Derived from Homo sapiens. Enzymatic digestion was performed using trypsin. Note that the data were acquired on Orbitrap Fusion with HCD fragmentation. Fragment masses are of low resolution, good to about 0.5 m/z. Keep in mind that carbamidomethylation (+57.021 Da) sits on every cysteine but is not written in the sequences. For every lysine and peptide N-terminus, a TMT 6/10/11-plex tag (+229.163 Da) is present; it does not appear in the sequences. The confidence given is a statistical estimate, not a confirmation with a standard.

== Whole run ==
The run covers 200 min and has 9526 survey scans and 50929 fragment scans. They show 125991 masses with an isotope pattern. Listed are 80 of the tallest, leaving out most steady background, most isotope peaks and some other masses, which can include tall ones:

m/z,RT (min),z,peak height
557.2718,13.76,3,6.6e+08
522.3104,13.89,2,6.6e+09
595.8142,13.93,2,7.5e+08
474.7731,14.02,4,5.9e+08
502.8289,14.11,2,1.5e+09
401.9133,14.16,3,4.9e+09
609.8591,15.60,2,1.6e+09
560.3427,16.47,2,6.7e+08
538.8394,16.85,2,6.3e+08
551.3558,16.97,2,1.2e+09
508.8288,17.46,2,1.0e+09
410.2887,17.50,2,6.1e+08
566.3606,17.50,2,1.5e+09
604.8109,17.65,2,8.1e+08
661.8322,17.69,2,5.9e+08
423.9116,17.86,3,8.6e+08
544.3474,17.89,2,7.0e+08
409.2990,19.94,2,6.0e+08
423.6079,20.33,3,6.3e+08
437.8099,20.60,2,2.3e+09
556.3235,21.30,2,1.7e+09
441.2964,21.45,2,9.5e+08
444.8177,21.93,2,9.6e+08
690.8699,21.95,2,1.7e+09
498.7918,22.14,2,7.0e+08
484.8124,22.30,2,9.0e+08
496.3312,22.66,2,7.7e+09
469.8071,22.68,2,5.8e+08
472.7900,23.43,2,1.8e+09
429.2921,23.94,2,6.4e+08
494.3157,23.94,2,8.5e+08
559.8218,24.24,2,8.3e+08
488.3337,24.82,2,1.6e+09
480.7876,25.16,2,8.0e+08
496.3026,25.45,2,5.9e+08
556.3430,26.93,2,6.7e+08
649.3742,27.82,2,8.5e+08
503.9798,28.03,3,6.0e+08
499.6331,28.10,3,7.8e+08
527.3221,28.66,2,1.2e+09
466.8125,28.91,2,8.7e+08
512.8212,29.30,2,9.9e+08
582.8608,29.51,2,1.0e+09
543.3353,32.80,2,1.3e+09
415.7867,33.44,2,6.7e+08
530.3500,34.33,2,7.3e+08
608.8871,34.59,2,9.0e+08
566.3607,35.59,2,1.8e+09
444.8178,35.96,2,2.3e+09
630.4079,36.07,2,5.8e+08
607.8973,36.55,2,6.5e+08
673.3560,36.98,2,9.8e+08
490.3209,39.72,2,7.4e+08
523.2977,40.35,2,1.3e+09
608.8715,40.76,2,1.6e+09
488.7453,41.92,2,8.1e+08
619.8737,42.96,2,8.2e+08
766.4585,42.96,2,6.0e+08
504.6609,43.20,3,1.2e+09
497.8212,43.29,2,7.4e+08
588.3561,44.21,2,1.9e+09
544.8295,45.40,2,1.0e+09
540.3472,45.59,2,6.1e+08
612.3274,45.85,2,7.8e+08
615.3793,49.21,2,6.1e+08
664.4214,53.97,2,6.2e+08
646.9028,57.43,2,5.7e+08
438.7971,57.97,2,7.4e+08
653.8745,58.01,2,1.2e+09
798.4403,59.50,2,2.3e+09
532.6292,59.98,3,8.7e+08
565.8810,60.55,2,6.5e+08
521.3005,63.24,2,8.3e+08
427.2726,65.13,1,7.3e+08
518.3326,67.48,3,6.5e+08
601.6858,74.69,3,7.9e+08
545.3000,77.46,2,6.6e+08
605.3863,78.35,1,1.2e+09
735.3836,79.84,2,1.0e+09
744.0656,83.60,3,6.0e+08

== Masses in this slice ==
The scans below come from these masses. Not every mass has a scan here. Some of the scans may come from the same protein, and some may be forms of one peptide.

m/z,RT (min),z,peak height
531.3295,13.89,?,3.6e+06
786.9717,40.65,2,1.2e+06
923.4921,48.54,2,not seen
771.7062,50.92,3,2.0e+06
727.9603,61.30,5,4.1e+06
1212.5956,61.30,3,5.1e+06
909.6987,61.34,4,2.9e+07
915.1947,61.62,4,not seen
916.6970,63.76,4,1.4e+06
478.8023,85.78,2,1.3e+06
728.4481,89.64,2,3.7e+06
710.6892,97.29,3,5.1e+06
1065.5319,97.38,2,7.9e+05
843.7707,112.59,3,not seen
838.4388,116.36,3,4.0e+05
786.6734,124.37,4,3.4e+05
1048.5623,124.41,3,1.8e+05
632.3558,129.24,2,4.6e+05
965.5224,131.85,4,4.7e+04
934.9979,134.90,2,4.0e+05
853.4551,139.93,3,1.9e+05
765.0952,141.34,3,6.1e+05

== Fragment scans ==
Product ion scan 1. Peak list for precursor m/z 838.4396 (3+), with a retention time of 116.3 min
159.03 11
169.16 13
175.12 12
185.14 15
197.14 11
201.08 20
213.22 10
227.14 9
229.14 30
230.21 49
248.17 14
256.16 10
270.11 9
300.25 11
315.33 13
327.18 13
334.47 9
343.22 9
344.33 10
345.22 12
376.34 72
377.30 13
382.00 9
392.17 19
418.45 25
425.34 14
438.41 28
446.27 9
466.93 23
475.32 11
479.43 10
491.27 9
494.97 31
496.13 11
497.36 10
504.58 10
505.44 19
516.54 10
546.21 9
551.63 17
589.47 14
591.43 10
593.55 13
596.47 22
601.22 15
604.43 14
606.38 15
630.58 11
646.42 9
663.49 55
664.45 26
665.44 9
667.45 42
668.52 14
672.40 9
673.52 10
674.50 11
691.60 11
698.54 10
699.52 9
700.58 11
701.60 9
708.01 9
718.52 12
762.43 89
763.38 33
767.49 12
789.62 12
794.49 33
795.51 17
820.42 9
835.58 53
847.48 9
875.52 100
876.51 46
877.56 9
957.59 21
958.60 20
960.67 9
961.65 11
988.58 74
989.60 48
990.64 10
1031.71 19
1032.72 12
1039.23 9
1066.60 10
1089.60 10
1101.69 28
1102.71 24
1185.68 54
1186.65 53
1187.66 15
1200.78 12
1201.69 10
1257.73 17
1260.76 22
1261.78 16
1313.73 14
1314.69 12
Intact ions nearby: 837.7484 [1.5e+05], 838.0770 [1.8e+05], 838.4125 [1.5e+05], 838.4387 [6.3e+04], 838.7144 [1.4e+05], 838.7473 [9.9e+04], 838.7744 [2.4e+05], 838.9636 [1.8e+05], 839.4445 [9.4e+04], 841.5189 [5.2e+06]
Peak labels: {"376.34": "y1 +K", "505.44": "y2 +E", "606.38": "y3 +T", "663.49": "y4 +G", "794.49": "y5 +M", "957.59": "y6 +Y", "479.43": "y6^2+", "1185.68": "y8 +PM", "593.55": "y8^2+", "1313.73": "y10 +GA", "345.22": "b1 +D", "762.43": "b5", "875.52": "b6 +I", "988.58": "b7 +L", "494.97": "b7^2+", "1101.69": "b8 +L", "1200.78": "b9 +V", "1257.73": "b10 +G", "646.42": "y4-17", "847.48": "a6", "377.30": "y1 isotope", "664.45": "y4 isotope", "763.38": "b5 isotope", "795.51": "y5 isotope", "876.51": "b6 isotope", "989.60": "b7 isotope", "1102.71": "b8 isotope", "1201.69": "b9 isotope", "1314.69": "y10 isotope"}
Match: DSNTDILLVGAPMYMGTEK
Conf.: 0.99
Competing matches: none
Source protein: Integrin alpha-1 (ITGA1, P56199)

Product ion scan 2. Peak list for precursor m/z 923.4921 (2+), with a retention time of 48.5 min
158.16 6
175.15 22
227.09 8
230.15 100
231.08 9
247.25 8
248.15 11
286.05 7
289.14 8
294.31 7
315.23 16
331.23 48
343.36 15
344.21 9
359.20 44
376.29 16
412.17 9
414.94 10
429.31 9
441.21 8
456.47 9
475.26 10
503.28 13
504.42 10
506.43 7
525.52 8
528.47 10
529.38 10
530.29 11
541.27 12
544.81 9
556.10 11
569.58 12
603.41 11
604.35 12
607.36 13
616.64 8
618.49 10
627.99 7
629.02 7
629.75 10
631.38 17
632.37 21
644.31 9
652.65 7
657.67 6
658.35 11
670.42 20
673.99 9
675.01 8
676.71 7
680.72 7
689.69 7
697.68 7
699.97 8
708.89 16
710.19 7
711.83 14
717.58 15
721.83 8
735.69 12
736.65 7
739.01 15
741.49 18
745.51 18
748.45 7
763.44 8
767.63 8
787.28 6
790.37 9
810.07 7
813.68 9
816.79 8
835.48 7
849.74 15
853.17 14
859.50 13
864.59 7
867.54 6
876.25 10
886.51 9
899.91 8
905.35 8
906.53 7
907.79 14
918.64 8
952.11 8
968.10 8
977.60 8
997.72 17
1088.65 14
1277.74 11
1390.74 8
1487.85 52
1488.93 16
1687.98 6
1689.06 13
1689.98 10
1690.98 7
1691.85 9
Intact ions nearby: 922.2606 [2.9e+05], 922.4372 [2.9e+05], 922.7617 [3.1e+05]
Peak labels: {"175.15": "y1 +R", "506.43": "y4 +TTE", "607.36": "y5 +T", "977.60": "y8 +QLE", "1277.74": "y11 +TAQ", "1390.74": "y12 +L", "1487.85": "y13 +P", "359.20": "b1 +E", "670.42": "b4 +PLT", "741.49": "b5 +A", "997.72": "b7 +QQ", "158.16": "y1-17", "331.23": "a1", "1488.93": "y13 isotope"}
Match: EPLTAQQLETTTER
Conf.: 0.99
Competing matches: none
Source protein: Coiled-coil and C2 domain-containing protein 1A (CC2D1A, Q6P1N0)

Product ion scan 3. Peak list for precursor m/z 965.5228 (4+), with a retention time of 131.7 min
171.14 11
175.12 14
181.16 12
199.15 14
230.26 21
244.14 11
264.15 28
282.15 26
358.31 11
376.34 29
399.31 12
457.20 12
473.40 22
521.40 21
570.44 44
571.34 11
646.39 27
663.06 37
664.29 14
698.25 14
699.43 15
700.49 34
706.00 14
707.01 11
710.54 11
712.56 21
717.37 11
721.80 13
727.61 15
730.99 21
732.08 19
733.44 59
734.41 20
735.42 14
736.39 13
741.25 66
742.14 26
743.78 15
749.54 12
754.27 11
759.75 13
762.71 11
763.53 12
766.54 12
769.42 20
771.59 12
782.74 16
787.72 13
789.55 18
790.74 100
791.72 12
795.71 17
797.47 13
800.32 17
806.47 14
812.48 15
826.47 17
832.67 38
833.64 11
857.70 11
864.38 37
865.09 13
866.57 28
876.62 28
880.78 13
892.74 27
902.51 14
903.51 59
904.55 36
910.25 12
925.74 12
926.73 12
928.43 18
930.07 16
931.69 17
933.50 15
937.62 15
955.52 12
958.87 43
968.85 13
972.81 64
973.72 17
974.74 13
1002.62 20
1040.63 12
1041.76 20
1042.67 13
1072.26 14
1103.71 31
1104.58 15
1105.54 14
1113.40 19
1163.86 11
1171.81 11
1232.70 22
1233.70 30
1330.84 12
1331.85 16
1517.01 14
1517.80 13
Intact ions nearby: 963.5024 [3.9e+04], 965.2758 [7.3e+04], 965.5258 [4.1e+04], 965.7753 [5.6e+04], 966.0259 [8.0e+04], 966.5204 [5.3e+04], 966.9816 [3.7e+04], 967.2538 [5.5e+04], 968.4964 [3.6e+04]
Peak labels: {"175.12": "y1 +R", "646.39": "y5", "733.44": "y6 +S", "832.67": "y7 +V", "903.51": "y8 +A", "1002.62": "y9 +V", "1103.71": "y10 +T", "1232.70": "y11 +E", "1331.85": "y12 +V", "700.49": "b2 +LK", "399.31": "b3^2+ +P", "1041.76": "b5 +PF", "521.40": "b5^2+", "663.06": "b8^2+ +PAD", "712.56": "b9^2+ +V", "741.25": "b10^2+ +G", "790.74": "b11^2+ +V", "864.38": "b12^2+ +F", "892.74": "b13^2+ +G", "972.81": "b14^2+ +C", "1171.81": "b18^2+", "876.62": "b4-18", "734.41": "y6 isotope", "833.64": "y7 isotope", "904.55": "y8 isotope", "1042.67": "b5 isotope", "1104.58": "y10 isotope"}
Match: LKPPFPADVGVFGCPTTVANVETVAVSPTICR as its M+1 isotope
Conf.: 0.75
Competing matches: LKPPFPADVGVFGCPTTVAN(deam)VETVAVSPTICR 0.10
Source protein: NADH dehydrogenase [ubiquinone] flavoprotein 1, mitochondrial (NDUFV1, P49821)

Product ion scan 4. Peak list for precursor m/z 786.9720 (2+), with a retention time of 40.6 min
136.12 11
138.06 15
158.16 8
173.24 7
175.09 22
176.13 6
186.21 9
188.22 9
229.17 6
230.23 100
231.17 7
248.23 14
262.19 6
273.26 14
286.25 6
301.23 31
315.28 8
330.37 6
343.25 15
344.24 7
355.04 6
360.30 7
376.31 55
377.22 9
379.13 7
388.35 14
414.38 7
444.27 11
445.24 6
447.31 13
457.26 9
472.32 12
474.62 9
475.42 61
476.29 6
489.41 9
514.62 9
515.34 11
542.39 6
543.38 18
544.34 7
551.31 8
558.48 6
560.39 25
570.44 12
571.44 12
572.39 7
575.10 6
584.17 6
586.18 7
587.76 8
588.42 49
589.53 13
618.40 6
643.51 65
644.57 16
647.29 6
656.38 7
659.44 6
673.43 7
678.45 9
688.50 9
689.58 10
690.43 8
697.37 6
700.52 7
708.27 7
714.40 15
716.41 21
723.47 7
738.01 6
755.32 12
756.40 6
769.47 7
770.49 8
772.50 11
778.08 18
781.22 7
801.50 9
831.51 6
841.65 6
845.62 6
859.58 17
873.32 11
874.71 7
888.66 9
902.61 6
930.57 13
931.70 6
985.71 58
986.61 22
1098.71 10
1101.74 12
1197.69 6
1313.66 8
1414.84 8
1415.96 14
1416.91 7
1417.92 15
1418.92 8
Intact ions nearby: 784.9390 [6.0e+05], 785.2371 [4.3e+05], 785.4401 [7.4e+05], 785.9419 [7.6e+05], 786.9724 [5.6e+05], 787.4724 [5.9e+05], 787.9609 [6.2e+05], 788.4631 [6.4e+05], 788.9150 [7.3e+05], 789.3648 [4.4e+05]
Peak labels: {"376.31": "y1 +K", "475.42": "y2 +V", "643.51": "y4 +PA", "714.40": "y5 +A", "801.50": "y6 +S", "888.66": "y7 +S", "985.71": "y8 +P", "301.23": "b1 +A", "388.35": "b2 +S", "588.42": "b4 +SL", "772.50": "b6 +PS", "859.58": "b7 +S", "930.57": "b8 +A", "1197.69": "b11 +PAV", "457.26": "b3-18", "570.44": "b4-18", "571.44": "b4-17", "841.65": "b7-18", "273.26": "a1", "360.30": "a2", "447.31": "a3", "560.39": "a4", "831.51": "a7", "902.61": "a8", "1098.71": "y9 or b10", "778.08": "p-18^2+", "377.22": "y1 isotope", "476.29": "y2 isotope", "589.53": "b4 isotope", "644.57": "y4 isotope", "931.70": "b8 isotope", "986.61": "y8 isotope"}
Match: ASSLPSSAPAVK
Conf.: 0.95
Competing matches: none
Source protein: Zinc finger protein 318 (ZNF318, Q5VUA4)

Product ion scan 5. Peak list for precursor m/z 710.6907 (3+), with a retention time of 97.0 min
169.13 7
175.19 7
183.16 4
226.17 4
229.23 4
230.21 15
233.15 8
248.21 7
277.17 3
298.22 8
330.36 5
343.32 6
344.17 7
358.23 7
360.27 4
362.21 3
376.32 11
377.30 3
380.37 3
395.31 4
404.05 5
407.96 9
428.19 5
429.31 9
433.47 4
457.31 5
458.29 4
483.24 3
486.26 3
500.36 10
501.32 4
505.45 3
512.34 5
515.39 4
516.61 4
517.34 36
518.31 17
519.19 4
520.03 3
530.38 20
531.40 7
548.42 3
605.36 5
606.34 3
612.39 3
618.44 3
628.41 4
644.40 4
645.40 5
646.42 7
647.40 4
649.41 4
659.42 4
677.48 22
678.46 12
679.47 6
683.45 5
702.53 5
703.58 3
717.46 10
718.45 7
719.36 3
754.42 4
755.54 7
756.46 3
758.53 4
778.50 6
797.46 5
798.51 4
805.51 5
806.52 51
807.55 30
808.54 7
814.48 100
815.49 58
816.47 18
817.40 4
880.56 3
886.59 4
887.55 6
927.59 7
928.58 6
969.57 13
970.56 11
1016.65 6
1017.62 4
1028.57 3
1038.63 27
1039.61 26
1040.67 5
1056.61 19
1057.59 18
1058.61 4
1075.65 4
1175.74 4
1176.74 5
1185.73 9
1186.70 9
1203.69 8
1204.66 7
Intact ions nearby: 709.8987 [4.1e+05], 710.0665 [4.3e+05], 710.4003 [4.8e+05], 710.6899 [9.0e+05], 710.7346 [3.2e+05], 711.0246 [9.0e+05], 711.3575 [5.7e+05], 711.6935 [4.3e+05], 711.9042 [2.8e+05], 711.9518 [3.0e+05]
Peak labels: {"175.19": "y1 +R", "517.34": "y5", "646.42": "y6 +E", "717.46": "y7 +A", "814.48": "y8 +P", "407.96": "y8^2+", "927.59": "y9 +I", "358.23": "b1 +Q", "429.31": "b2 +A", "530.38": "b3 +T", "677.48": "b4 +F", "806.52": "b5 +E", "969.57": "b6 +Y", "1056.61": "b7 +S", "1203.69": "b8 +F", "500.36": "y5-17", "628.41": "y6-18", "512.34": "b3-18", "1038.63": "b7-18", "1185.73": "b8-18", "501.32": "y5-17 isotope", "518.31": "y5 isotope", "531.40": "b3 isotope", "647.40": "y6 isotope", "678.46": "b4 isotope", "815.49": "y8 isotope", "1204.66": "b8 isotope"}
Match: QATFEYSFIPAEPMGGR
Conf.: 0.99
Competing matches: none
Source protein: Translocon-associated protein subunit alpha (SSR1, P43307)

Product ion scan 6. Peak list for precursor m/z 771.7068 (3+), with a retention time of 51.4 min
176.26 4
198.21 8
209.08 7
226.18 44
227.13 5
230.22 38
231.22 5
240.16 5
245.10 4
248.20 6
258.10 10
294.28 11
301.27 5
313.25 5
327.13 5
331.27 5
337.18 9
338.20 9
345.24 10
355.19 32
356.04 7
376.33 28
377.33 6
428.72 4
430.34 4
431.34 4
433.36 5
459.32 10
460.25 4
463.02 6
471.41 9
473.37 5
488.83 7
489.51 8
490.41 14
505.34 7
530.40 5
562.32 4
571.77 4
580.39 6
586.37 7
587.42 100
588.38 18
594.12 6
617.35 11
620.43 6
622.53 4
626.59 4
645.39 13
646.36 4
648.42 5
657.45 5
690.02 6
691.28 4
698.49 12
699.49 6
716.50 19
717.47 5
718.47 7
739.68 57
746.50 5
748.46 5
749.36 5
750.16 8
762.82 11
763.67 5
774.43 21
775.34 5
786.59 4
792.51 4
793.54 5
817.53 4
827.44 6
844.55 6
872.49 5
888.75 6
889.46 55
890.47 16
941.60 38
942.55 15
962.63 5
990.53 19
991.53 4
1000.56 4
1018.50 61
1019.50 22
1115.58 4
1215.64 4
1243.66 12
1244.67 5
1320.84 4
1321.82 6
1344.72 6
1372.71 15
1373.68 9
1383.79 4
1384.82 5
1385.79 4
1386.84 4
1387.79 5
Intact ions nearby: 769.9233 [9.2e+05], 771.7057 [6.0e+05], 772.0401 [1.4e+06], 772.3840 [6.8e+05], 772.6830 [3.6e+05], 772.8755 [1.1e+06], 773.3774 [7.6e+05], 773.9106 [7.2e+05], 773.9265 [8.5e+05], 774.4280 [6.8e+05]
Peak labels: {"376.33": "y1 +K", "490.41": "y2 +N", "587.42": "y3 +P", "294.28": "y3^2+", "716.50": "y4 +E", "844.55": "y5 +Q", "941.60": "y6 +P", "471.41": "y6^2+", "648.42": "y9^2+ +PQE", "345.24": "b1 +D", "459.32": "b2 +N", "230.22": "b2^2+", "645.39": "b3 +W", "774.43": "b4 +E", "889.46": "b5 +D", "1018.50": "b6 +E", "1115.58": "b7 +P", "1243.66": "b8 +Q", "1372.71": "b9 +E", "473.37": "y2-17", "698.49": "y4-18", "1000.56": "b6-18", "617.35": "a3", "990.53": "a6", "377.33": "y1 isotope", "460.25": "b2 isotope", "588.38": "y3 isotope", "646.36": "b3 isotope", "717.47": "y4 isotope", "775.34": "b4 isotope", "890.47": "b5 isotope", "942.55": "y6 isotope", "1019.50": "b6 isotope", "1244.67": "b8 isotope", "1373.68": "b9 isotope"}
Match: DNWEDEPQEPQEPNK
Conf.: 0.99
Competing matches: none
Source protein: WD repeat-containing protein 74 (WDR74, Q6RFH5)

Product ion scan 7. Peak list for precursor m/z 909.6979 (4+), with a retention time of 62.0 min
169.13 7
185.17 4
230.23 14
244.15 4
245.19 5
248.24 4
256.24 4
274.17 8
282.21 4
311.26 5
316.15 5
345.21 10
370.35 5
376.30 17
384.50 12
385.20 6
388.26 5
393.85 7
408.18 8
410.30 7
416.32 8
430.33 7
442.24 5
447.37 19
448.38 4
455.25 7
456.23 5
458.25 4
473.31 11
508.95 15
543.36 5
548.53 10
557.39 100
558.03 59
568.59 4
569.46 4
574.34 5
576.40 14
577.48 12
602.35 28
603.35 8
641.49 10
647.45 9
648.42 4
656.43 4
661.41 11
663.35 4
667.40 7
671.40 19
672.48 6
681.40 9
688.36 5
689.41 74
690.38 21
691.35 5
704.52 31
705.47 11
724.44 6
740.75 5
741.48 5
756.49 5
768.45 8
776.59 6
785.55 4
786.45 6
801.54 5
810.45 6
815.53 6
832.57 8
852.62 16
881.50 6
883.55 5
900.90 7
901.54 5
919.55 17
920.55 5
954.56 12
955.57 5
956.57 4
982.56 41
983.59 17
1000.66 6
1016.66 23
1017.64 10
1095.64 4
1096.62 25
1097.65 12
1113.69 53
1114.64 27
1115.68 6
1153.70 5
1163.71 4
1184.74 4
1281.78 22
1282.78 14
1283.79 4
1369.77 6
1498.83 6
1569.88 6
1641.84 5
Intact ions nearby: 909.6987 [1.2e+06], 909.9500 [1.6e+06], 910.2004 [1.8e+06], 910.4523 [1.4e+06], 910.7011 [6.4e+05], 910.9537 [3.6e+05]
Peak labels: {"376.30": "y1 +K", "447.37": "y2 +A", "576.40": "y3 +E", "647.45": "y4 +A", "704.52": "y5 +G", "832.57": "y6 +Q", "919.55": "y7 +S", "1016.66": "y8 +P", "508.95": "y8^2+", "1113.69": "y9 +P", "557.39": "y9^2+", "1184.74": "y10 +A", "1281.78": "y11 +P", "641.49": "y11^2+", "416.32": "b2 +GE", "473.31": "b3 +G", "602.35": "b4 +E", "689.41": "b5 +S", "345.21": "b5^2+", "786.45": "b6 +P", "883.55": "b7 +P", "982.56": "b8 +V", "1096.62": "b9 +N", "1153.70": "b10 +G", "1369.77": "b12 +TD", "1498.83": "b13 +E", "1569.88": "b14 +A", "430.33": "y2-17", "815.53": "y6-17", "901.54": "y7-18", "1095.64": "y9-18", "455.25": "b3-18", "671.40": "b5-18", "768.45": "b6-18", "388.26": "a2", "574.34": "a4", "661.41": "a5", "954.56": "a8", "448.38": "y2 isotope", "603.35": "b4 isotope", "648.42": "y4 isotope", "672.48": "b5-18 isotope", "690.38": "b5 isotope", "705.47": "y5 isotope", "920.55": "y7 isotope", "983.59": "b8 isotope", "1017.64": "y8 isotope", "1097.65": "b9 isotope", "1114.64": "y9 isotope", "1282.78": "y11 isotope"}
Match: GEGESPPVNGTDEAAGATGDAIEPAPPSQGAEAK
Conf.: 0.99
Competing matches: none
Source protein: MARCKS-related protein (MARCKSL1, P49006)

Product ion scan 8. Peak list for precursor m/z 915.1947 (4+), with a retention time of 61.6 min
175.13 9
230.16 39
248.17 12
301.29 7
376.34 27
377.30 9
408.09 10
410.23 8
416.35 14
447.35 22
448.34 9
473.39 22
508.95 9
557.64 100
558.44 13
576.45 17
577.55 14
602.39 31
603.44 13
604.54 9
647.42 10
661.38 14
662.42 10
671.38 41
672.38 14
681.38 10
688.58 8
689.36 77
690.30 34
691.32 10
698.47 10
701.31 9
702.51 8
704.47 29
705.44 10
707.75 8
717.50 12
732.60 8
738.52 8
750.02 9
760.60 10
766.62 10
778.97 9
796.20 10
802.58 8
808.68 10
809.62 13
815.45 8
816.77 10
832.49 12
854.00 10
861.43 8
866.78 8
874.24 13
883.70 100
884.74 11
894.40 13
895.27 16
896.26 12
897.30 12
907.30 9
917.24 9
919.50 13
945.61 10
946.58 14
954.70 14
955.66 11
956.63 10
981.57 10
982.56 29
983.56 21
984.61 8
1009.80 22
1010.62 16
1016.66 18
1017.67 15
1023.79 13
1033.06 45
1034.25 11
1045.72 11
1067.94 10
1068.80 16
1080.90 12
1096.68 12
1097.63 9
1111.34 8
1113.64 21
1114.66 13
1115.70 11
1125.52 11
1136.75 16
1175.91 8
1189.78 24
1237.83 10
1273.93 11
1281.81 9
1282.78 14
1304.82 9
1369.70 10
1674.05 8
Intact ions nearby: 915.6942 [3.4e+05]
Against scan 7, this peptide measures about 21.99 Da heavier. Recurring here: that scan's y5, y6, y7, y8, y8^2+, y9, y9^2+ and y11.
Peak labels: {"376.34": "y1 +K", "447.35": "y2 +A", "576.45": "y3 +E", "647.42": "y4 +A", "704.47": "y5 +G", "832.49": "y6 +Q", "919.50": "y7 +S", "1016.66": "y8 +P", "508.95": "y8^2+", "1113.64": "y9 +P", "557.64": "y9^2+", "1281.81": "y11 +PA", "945.61": "y17^2+", "1009.80": "y19^2+ +GA", "1080.90": "y21^2+ +AA", "416.35": "b2 +GE", "473.39": "b3 +G", "602.39": "b4 +E", "689.36": "b5 +S", "982.56": "b8 +PPV", "1369.70": "b12", "1237.83": "b24^2+", "815.45": "y6-17", "671.38": "b5-18", "661.38": "a5", "1096.68": "b9 or y9-17", "377.30": "y1 isotope", "448.34": "y2 isotope", "603.44": "b4 isotope", "672.38": "b5-18 isotope", "690.30": "b5 isotope", "705.44": "y5 isotope", "983.56": "b8 isotope", "1114.66": "y9 isotope"}
Match: GEGESPPVNGTDEAAGATGDAIEPAPPSQGAEAK, carrying a sodium ion in place of a proton (+21.982 Da) at an undetermined site
Conf.: 0.90
Competing matches: none
Source protein: MARCKS-related protein (MARCKSL1, P49006)

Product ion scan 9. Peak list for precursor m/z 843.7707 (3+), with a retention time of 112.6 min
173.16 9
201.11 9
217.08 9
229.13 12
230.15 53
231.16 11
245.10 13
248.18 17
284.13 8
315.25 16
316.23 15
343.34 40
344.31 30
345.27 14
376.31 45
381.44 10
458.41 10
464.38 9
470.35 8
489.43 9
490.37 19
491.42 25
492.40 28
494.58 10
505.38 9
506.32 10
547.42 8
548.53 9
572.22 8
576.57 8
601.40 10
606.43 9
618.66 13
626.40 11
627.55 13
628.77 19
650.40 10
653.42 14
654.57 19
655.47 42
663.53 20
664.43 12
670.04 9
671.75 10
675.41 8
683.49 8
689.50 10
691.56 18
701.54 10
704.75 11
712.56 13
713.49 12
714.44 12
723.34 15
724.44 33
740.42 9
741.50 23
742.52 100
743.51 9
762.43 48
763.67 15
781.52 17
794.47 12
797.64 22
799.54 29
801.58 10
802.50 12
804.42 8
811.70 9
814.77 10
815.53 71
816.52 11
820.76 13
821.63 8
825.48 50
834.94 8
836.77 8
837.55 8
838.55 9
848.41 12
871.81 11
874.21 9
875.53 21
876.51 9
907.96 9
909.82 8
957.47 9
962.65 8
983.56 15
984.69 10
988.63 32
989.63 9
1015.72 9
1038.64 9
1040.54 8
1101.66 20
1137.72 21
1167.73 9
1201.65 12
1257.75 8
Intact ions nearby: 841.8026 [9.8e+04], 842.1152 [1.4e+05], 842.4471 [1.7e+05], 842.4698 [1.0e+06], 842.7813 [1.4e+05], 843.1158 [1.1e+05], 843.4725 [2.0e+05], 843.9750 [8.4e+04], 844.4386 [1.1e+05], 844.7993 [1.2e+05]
Against scan 1, this peptide measures about 15.99 Da heavier. The peaks in common include scan 1's b8, b10, y1, y2, y3, y4, y5 and y6. Moved by the same mass: scan 1's y8 to 1201.65.
Peak labels: {"376.31": "y1 +K", "505.38": "y2 +E", "606.43": "y3 +T", "663.53": "y4 +G", "794.47": "y5 +M", "957.47": "y6 +Y", "1201.65": "y8 +PM(ox)", "762.43": "b5", "875.53": "b6 +I", "988.63": "b7 +L", "1101.66": "b8 +L", "1257.75": "b10 +VG", "962.65": "b16^2+", "470.35": "y6-18^2+", "1040.54": "y17-18^2+", "876.51": "b6 isotope", "989.63": "b7 isotope"}
Match: DSNTDILLVGAPM(ox)YMGTEK
Conf.: 0.95
Competing matches: none
Source protein: Integrin alpha-1 (ITGA1, P56199)

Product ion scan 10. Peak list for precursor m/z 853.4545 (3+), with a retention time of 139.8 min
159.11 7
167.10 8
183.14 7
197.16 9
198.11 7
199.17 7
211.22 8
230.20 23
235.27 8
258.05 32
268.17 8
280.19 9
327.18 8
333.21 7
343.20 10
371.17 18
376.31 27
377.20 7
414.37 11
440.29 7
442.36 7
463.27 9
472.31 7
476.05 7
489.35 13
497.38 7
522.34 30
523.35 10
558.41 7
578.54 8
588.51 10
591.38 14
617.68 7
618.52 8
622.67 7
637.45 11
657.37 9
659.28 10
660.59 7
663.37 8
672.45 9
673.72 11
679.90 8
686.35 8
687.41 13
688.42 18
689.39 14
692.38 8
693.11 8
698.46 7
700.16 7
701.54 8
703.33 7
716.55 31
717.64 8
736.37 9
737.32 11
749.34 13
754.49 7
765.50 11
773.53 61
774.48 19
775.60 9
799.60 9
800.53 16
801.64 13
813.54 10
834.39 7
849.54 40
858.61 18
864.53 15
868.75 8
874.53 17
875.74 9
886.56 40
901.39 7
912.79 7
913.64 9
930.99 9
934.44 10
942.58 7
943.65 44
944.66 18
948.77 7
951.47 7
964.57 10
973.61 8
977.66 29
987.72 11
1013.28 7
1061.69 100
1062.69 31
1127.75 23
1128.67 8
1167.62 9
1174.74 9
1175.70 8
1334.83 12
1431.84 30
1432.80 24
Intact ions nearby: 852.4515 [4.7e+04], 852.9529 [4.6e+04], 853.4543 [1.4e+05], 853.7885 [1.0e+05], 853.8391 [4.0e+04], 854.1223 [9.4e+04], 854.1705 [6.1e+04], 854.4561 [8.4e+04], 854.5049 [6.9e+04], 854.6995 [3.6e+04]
Peak labels: {"522.34": "y4", "637.45": "y5 +D", "736.37": "y6 +V", "849.54": "y7 +L", "964.57": "y8 +D", "1061.69": "y9 +P", "1174.74": "y10 +L", "1334.83": "y11 +C", "1431.84": "y12 +P", "558.41": "b3 +TIN", "773.53": "b6 +SAG", "886.56": "b7 +L", "943.65": "b8 +G", "1127.75": "b10 +PS", "693.11": "b12^2+ +PC", "799.60": "y14-18^2+", "948.77": "y18-18^2+", "698.46": "b5-18", "858.61": "a7", "716.55": "b5 or y12^2+", "523.35": "y4 isotope", "774.48": "b6 isotope", "944.66": "b8 isotope", "1062.69": "y9 isotope", "1128.67": "b10 isotope", "1175.70": "y10 isotope", "1432.80": "y12 isotope"}
Match: TINSAGLGPSPCLPDLVDFVTR
Conf.: 0.99
Competing matches: none
Source protein: Zinc finger protein 318 (ZNF318, Q5VUA4)

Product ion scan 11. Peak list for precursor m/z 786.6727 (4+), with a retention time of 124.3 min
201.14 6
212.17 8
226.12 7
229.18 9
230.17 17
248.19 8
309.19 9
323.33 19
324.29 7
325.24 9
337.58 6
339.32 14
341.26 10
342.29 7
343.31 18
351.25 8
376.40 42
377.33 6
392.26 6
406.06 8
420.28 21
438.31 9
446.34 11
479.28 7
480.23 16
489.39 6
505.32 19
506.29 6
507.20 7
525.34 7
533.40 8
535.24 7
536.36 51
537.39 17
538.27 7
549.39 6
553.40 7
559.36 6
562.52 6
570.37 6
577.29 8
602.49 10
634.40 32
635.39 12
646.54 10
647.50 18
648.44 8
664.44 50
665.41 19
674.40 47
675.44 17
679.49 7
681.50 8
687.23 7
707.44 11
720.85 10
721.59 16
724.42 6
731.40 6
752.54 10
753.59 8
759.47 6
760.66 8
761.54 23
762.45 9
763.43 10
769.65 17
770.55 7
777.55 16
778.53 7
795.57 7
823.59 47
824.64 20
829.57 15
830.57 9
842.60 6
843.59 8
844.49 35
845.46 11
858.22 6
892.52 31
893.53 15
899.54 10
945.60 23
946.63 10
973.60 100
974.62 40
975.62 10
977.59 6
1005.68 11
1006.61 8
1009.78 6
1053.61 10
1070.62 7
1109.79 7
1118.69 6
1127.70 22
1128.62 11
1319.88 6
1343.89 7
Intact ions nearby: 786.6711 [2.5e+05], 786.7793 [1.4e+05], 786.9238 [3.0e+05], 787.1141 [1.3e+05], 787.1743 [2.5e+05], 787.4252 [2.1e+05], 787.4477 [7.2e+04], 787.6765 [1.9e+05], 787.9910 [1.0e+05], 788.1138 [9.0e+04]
Peak labels: {"376.40": "y1 +K", "536.36": "y2 +C", "664.44": "y3 +Q", "777.55": "y4 +I", "892.52": "y5 +D", "1005.68": "y6 +L", "1118.69": "y7 +L", "1343.89": "y9 +PQ", "769.65": "y11^2+ +PP", "446.34": "b2 +SE", "559.36": "b3 +L", "674.40": "b4 +D", "844.49": "b6 +LG", "973.60": "b7 +E", "1070.62": "b8 +P", "1127.70": "b9 +G", "843.59": "b15-18^2+", "945.60": "a7", "377.33": "y1 isotope", "537.39": "y2 isotope", "665.41": "y3 isotope", "675.44": "b4 isotope", "778.53": "y4 isotope", "845.46": "b6 isotope", "893.53": "y5 isotope", "974.62": "b7 isotope", "1006.61": "y6 isotope", "1128.62": "b9 isotope"}
Match: SELDLGEPGPPGVEPPPQLLDIQCK
Conf.: 0.99
Competing matches: none
Source protein: Zinc finger protein 318 (ZNF318, Q5VUA4)

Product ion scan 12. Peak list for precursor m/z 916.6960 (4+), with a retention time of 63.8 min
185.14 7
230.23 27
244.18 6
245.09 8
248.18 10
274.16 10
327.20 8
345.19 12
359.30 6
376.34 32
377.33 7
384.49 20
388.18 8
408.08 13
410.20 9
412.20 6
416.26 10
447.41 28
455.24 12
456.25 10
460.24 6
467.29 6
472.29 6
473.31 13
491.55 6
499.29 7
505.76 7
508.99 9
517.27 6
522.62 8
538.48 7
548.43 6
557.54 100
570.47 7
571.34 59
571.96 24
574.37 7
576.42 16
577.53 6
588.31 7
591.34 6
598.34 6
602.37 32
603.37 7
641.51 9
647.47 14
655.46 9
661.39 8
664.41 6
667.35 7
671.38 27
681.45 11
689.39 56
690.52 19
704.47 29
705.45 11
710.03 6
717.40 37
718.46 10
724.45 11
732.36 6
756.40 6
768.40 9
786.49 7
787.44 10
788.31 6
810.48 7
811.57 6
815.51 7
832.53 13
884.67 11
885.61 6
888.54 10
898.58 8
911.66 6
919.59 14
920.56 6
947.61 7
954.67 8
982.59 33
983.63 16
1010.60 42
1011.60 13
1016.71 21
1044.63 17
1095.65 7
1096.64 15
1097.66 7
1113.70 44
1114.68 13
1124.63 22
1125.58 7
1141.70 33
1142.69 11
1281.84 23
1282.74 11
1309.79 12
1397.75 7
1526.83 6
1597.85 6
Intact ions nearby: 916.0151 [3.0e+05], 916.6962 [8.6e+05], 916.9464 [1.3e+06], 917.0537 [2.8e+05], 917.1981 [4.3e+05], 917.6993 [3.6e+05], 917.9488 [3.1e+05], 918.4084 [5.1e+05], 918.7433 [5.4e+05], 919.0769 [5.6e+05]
Peak labels: {"376.34": "y1 +K", "447.41": "y2 +A", "576.42": "y3 +E", "647.47": "y4 +A", "704.47": "y5 +G", "832.53": "y6 +Q", "919.59": "y7 +S", "1016.71": "y8 +P", "508.99": "y8^2+", "1113.70": "y9 +P", "557.54": "y9^2+", "1281.84": "y11 +PA", "641.51": "y11^2+", "416.26": "b2 +GE", "473.31": "b3 +G", "602.37": "b4 +E", "689.39": "b5 +S", "345.19": "b5^2+", "786.49": "b6 +P", "982.59": "b8 +PV", "1096.64": "b9 +N", "1397.75": "b12 +GT(fo)D", "1526.83": "b13 +E", "1597.85": "b14 +A", "359.30": "y1-17", "815.51": "y6-17", "1095.65": "y9-18", "455.24": "b3-18", "671.38": "b5-18", "768.40": "b6-18", "574.37": "a4", "661.39": "a5", "377.33": "y1 isotope", "577.53": "y3 isotope", "603.37": "b4 isotope", "690.52": "b5 isotope", "705.45": "y5 isotope", "920.56": "y7 isotope", "983.63": "b8 isotope", "1097.66": "b9 isotope", "1114.68": "y9 isotope"}
Match: GEGESPPVNGT(fo)DEAAGATGDAIEPAPPSQGAEAK
Conf.: 0.40
Competing matches: none
Source protein: MARCKS-related protein (MARCKSL1, P49006), if the peptide is right

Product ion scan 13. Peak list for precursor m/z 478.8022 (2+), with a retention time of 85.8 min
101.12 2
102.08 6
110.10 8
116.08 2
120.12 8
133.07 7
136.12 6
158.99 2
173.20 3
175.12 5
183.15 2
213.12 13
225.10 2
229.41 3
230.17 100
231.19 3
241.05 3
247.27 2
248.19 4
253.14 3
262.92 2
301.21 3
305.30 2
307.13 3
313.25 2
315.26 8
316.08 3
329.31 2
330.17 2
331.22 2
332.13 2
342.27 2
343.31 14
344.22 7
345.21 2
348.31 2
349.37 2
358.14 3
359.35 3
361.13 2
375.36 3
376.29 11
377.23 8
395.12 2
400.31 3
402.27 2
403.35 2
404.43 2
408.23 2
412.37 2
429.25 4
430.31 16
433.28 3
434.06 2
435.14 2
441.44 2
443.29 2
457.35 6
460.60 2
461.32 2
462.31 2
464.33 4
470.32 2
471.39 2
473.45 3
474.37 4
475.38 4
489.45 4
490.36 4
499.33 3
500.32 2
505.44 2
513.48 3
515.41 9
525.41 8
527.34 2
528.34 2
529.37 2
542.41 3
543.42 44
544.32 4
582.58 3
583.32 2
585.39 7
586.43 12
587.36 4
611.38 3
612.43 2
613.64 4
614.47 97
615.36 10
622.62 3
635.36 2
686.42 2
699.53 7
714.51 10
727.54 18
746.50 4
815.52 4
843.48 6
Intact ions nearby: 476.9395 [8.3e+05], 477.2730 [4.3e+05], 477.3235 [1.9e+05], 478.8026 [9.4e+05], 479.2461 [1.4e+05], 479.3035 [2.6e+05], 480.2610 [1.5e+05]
Peak labels: {"133.07": "y1 +N", "230.17": "y2 +P", "430.31": "b2 +IS", "543.42": "b3 +L", "727.54": "b5 +AI", "116.08": "y1-17", "213.12": "y2-17", "525.41": "b3-18", "315.26": "a1", "402.27": "a2", "515.41": "a3", "586.43": "a4", "343.31": "b1 or y3", "614.47": "y6 or b4", "544.32": "b3 isotope"}
Match: ISLAIPN
Conf.: 0.95
Competing matches: none
Source protein: BRISC complex subunit Abraxas 2 (ABRAXAS2, Q15018)

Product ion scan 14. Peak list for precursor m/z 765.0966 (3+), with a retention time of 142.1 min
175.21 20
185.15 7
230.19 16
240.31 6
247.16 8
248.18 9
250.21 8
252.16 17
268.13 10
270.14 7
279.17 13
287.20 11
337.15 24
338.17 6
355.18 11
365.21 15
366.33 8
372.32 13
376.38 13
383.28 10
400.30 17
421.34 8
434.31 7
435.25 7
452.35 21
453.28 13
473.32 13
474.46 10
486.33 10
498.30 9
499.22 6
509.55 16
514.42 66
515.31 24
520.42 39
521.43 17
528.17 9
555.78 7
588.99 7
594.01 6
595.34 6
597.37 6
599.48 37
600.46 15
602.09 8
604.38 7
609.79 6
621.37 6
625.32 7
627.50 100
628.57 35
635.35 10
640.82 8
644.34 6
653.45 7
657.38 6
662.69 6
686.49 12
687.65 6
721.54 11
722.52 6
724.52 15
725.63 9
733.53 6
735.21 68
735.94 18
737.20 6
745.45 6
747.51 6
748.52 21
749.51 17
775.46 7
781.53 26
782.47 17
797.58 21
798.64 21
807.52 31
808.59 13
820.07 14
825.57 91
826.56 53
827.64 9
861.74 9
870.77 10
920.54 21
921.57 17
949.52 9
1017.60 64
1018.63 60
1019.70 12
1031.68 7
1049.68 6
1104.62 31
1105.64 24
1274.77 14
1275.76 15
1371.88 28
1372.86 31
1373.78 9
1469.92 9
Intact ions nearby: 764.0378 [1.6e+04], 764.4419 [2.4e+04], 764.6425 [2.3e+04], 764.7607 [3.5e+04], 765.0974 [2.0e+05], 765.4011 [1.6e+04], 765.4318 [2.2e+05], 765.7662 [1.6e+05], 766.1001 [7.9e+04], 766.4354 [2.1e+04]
Peak labels: {"175.21": "y1 +R", "421.34": "y3 +FV", "520.42": "y4 +V", "635.35": "y5 +D", "748.52": "y6 +L", "920.54": "y8 +GD", "1017.60": "y9 +P", "509.55": "y9^2+", "1104.62": "y10 +S", "1274.77": "y12 +GL", "1371.88": "y13 +P", "686.49": "y13^2+", "735.21": "y14^2+ +P", "287.20": "b1 +G", "400.30": "b2 +I", "514.42": "b3 +N", "627.50": "b4 +L", "724.52": "b5 +P", "825.57": "b6 +T", "807.52": "b6-18", "372.32": "a2", "486.33": "a3", "599.48": "a4", "797.58": "a6", "515.31": "b3 isotope", "521.43": "y4 isotope", "628.57": "b4 isotope", "725.63": "b5 isotope", "826.56": "b6 isotope", "1105.64": "y10 isotope"}
Match: GINLPTPPGLSPGDLDVFVR
Conf.: 0.99
Competing matches: none
Source protein: Coiled-coil and C2 domain-containing protein 1A (CC2D1A, Q6P1N0)

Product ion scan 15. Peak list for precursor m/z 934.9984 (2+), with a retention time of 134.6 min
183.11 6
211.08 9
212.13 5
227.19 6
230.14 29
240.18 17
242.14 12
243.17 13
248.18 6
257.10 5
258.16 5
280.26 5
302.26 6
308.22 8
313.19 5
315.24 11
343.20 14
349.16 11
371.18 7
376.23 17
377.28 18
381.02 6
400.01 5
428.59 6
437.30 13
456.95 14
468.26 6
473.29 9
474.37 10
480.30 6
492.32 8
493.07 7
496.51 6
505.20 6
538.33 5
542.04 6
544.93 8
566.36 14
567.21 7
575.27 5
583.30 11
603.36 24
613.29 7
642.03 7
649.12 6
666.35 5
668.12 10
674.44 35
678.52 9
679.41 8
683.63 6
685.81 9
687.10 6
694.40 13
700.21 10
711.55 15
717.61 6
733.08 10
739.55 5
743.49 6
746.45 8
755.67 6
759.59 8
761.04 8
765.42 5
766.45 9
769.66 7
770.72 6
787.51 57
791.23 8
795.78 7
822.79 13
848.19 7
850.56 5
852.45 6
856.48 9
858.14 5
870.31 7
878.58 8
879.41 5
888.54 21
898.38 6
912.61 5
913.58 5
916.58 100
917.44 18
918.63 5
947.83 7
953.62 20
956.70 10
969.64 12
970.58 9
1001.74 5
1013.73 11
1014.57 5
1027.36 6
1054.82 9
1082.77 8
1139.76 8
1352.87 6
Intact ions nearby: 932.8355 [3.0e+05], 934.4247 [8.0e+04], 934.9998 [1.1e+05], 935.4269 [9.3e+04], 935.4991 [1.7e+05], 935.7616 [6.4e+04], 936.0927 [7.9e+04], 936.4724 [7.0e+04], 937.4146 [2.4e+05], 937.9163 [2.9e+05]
Peak labels: {"856.48": "y7", "953.62": "y8 +P", "343.20": "b1 +L", "474.37": "b2 +M", "603.36": "b3 +E", "674.44": "b4 +A", "787.51": "b5 +L", "916.58": "b6 +E", "1013.73": "b7 +P", "1352.87": "b10 +PLE", "242.14": "y2-18", "243.17": "y2-17", "315.24": "a1", "888.54": "a6", "759.59": "y6 or a5", "917.44": "b6 isotope", "1014.57": "b7 isotope"}
Match: LMEALEPPLEEQQI
Conf.: 0.99
Competing matches: none
Source protein: Chromosome alignment-maintaining phosphoprotein 1 (CHAMP1, Q96JM3)

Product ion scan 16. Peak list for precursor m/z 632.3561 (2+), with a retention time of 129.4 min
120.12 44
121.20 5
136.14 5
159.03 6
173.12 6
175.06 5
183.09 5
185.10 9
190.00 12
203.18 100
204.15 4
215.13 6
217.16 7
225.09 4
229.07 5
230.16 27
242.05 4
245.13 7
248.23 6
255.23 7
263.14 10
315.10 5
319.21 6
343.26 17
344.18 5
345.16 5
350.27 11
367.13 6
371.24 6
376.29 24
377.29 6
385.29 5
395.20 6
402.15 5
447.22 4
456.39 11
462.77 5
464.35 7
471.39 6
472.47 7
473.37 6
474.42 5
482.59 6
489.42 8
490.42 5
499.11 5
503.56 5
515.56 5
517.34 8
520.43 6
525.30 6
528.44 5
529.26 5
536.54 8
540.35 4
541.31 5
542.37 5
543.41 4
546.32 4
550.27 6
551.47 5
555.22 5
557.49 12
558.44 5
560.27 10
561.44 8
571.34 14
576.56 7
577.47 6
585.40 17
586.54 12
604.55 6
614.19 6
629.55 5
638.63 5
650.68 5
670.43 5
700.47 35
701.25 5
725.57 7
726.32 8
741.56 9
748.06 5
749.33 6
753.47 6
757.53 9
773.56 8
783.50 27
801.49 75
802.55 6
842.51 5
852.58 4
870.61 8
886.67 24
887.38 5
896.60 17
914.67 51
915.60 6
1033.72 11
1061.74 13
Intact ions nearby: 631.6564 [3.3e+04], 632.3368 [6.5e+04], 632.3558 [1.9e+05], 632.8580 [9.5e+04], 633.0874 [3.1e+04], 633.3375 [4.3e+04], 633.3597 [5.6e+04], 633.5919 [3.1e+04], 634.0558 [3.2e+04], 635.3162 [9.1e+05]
Peak labels: {"203.18": "y2 +PS", "350.27": "y3 +F", "343.26": "b1 +L", "456.39": "b2 +L", "585.40": "b3 +E", "700.47": "b4 +D", "801.49": "b5 +T", "914.67": "b6 +L", "1061.74": "b7 +F", "185.10": "y2-18", "546.32": "y5-18", "783.50": "b5-18", "896.60": "b6-18", "557.49": "a3", "773.56": "a5", "120.12": "imm(F)", "802.55": "b5 isotope", "915.60": "b6 isotope"}
Match: LLEDTLFPS
Conf.: 0.99
Competing matches: none
Source protein: Chromosome alignment-maintaining phosphoprotein 1 (CHAMP1, Q96JM3)

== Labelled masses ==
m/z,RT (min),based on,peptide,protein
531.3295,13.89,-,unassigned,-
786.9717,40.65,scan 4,ASSLPSSAPAVK,ZNF318
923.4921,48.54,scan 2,EPLTAQQLETTTER,CC2D1A
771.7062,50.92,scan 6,DNWEDEPQEPQEPNK,WDR74
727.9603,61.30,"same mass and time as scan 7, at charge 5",GEGESPPVNGTDEAAGATGDAIEPAPPSQGAEAK,MARCKSL1
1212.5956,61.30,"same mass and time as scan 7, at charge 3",GEGESPPVNGTDEAAGATGDAIEPAPPSQGAEAK,MARCKSL1
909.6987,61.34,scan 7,GEGESPPVNGTDEAAGATGDAIEPAPPSQGAEAK,MARCKSL1
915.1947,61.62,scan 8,GEGESPPVNGTDEAAGATGDAIEPAPPSQGAEAK with a sodium ion in place of a proton (+21.982 Da); the site is not settled,MARCKSL1
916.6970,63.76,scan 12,GEGESPPVNGT(fo)DEAAGATGDAIEPAPPSQGAEAK (only a guess),"MARCKSL1, if the peptide is right"
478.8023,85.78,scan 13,ISLAIPN,ABRAXAS2
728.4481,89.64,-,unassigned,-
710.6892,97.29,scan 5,QATFEYSFIPAEPMGGR,SSR1
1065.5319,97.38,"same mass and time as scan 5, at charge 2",QATFEYSFIPAEPMGGR,SSR1
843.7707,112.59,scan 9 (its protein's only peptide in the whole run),DSNTDILLVGAPM(ox)YMGTEK,ITGA1 (rests on one peptide)
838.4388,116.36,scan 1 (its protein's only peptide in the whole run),DSNTDILLVGAPMYMGTEK,ITGA1 (rests on one peptide)
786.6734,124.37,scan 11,SELDLGEPGPPGVEPPPQLLDIQCK,ZNF318
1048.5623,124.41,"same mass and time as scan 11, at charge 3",SELDLGEPGPPGVEPPPQLLDIQCK,ZNF318
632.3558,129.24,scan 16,LLEDTLFPS,CHAMP1
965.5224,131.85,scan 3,LKPPFPADVGVFGCPTTVANVETVAVSPTICR as its M+1 isotope (uncertain),NDUFV1
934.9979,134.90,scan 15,LMEALEPPLEEQQI,CHAMP1
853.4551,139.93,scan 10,TINSAGLGPSPCLPDLVDFVTR,ZNF318
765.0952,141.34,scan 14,GINLPTPPGLSPGDLDVFVR,CC2D1A

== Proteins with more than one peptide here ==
- Scans 2 and 14: 2 peptides of Coiled-coil and C2 domain-containing protein 1A (CC2D1A, Q6P1N0). These scans cover residues 664-683 and 792-805 of its 951 residues.
- Scans 4, 10 and 11: 3 peptides of Zinc finger protein 318 (ZNF318, Q5VUA4). These scans cover residues 567-578, 1717-1741 and 2157-2178 of its 2279 residues.
- Scans 15 and 16: 2 peptides of Chromosome alignment-maintaining phosphoprotein 1 (CHAMP1, Q96JM3). These scans cover residues 607-615 and 799-812 of its 812 residues.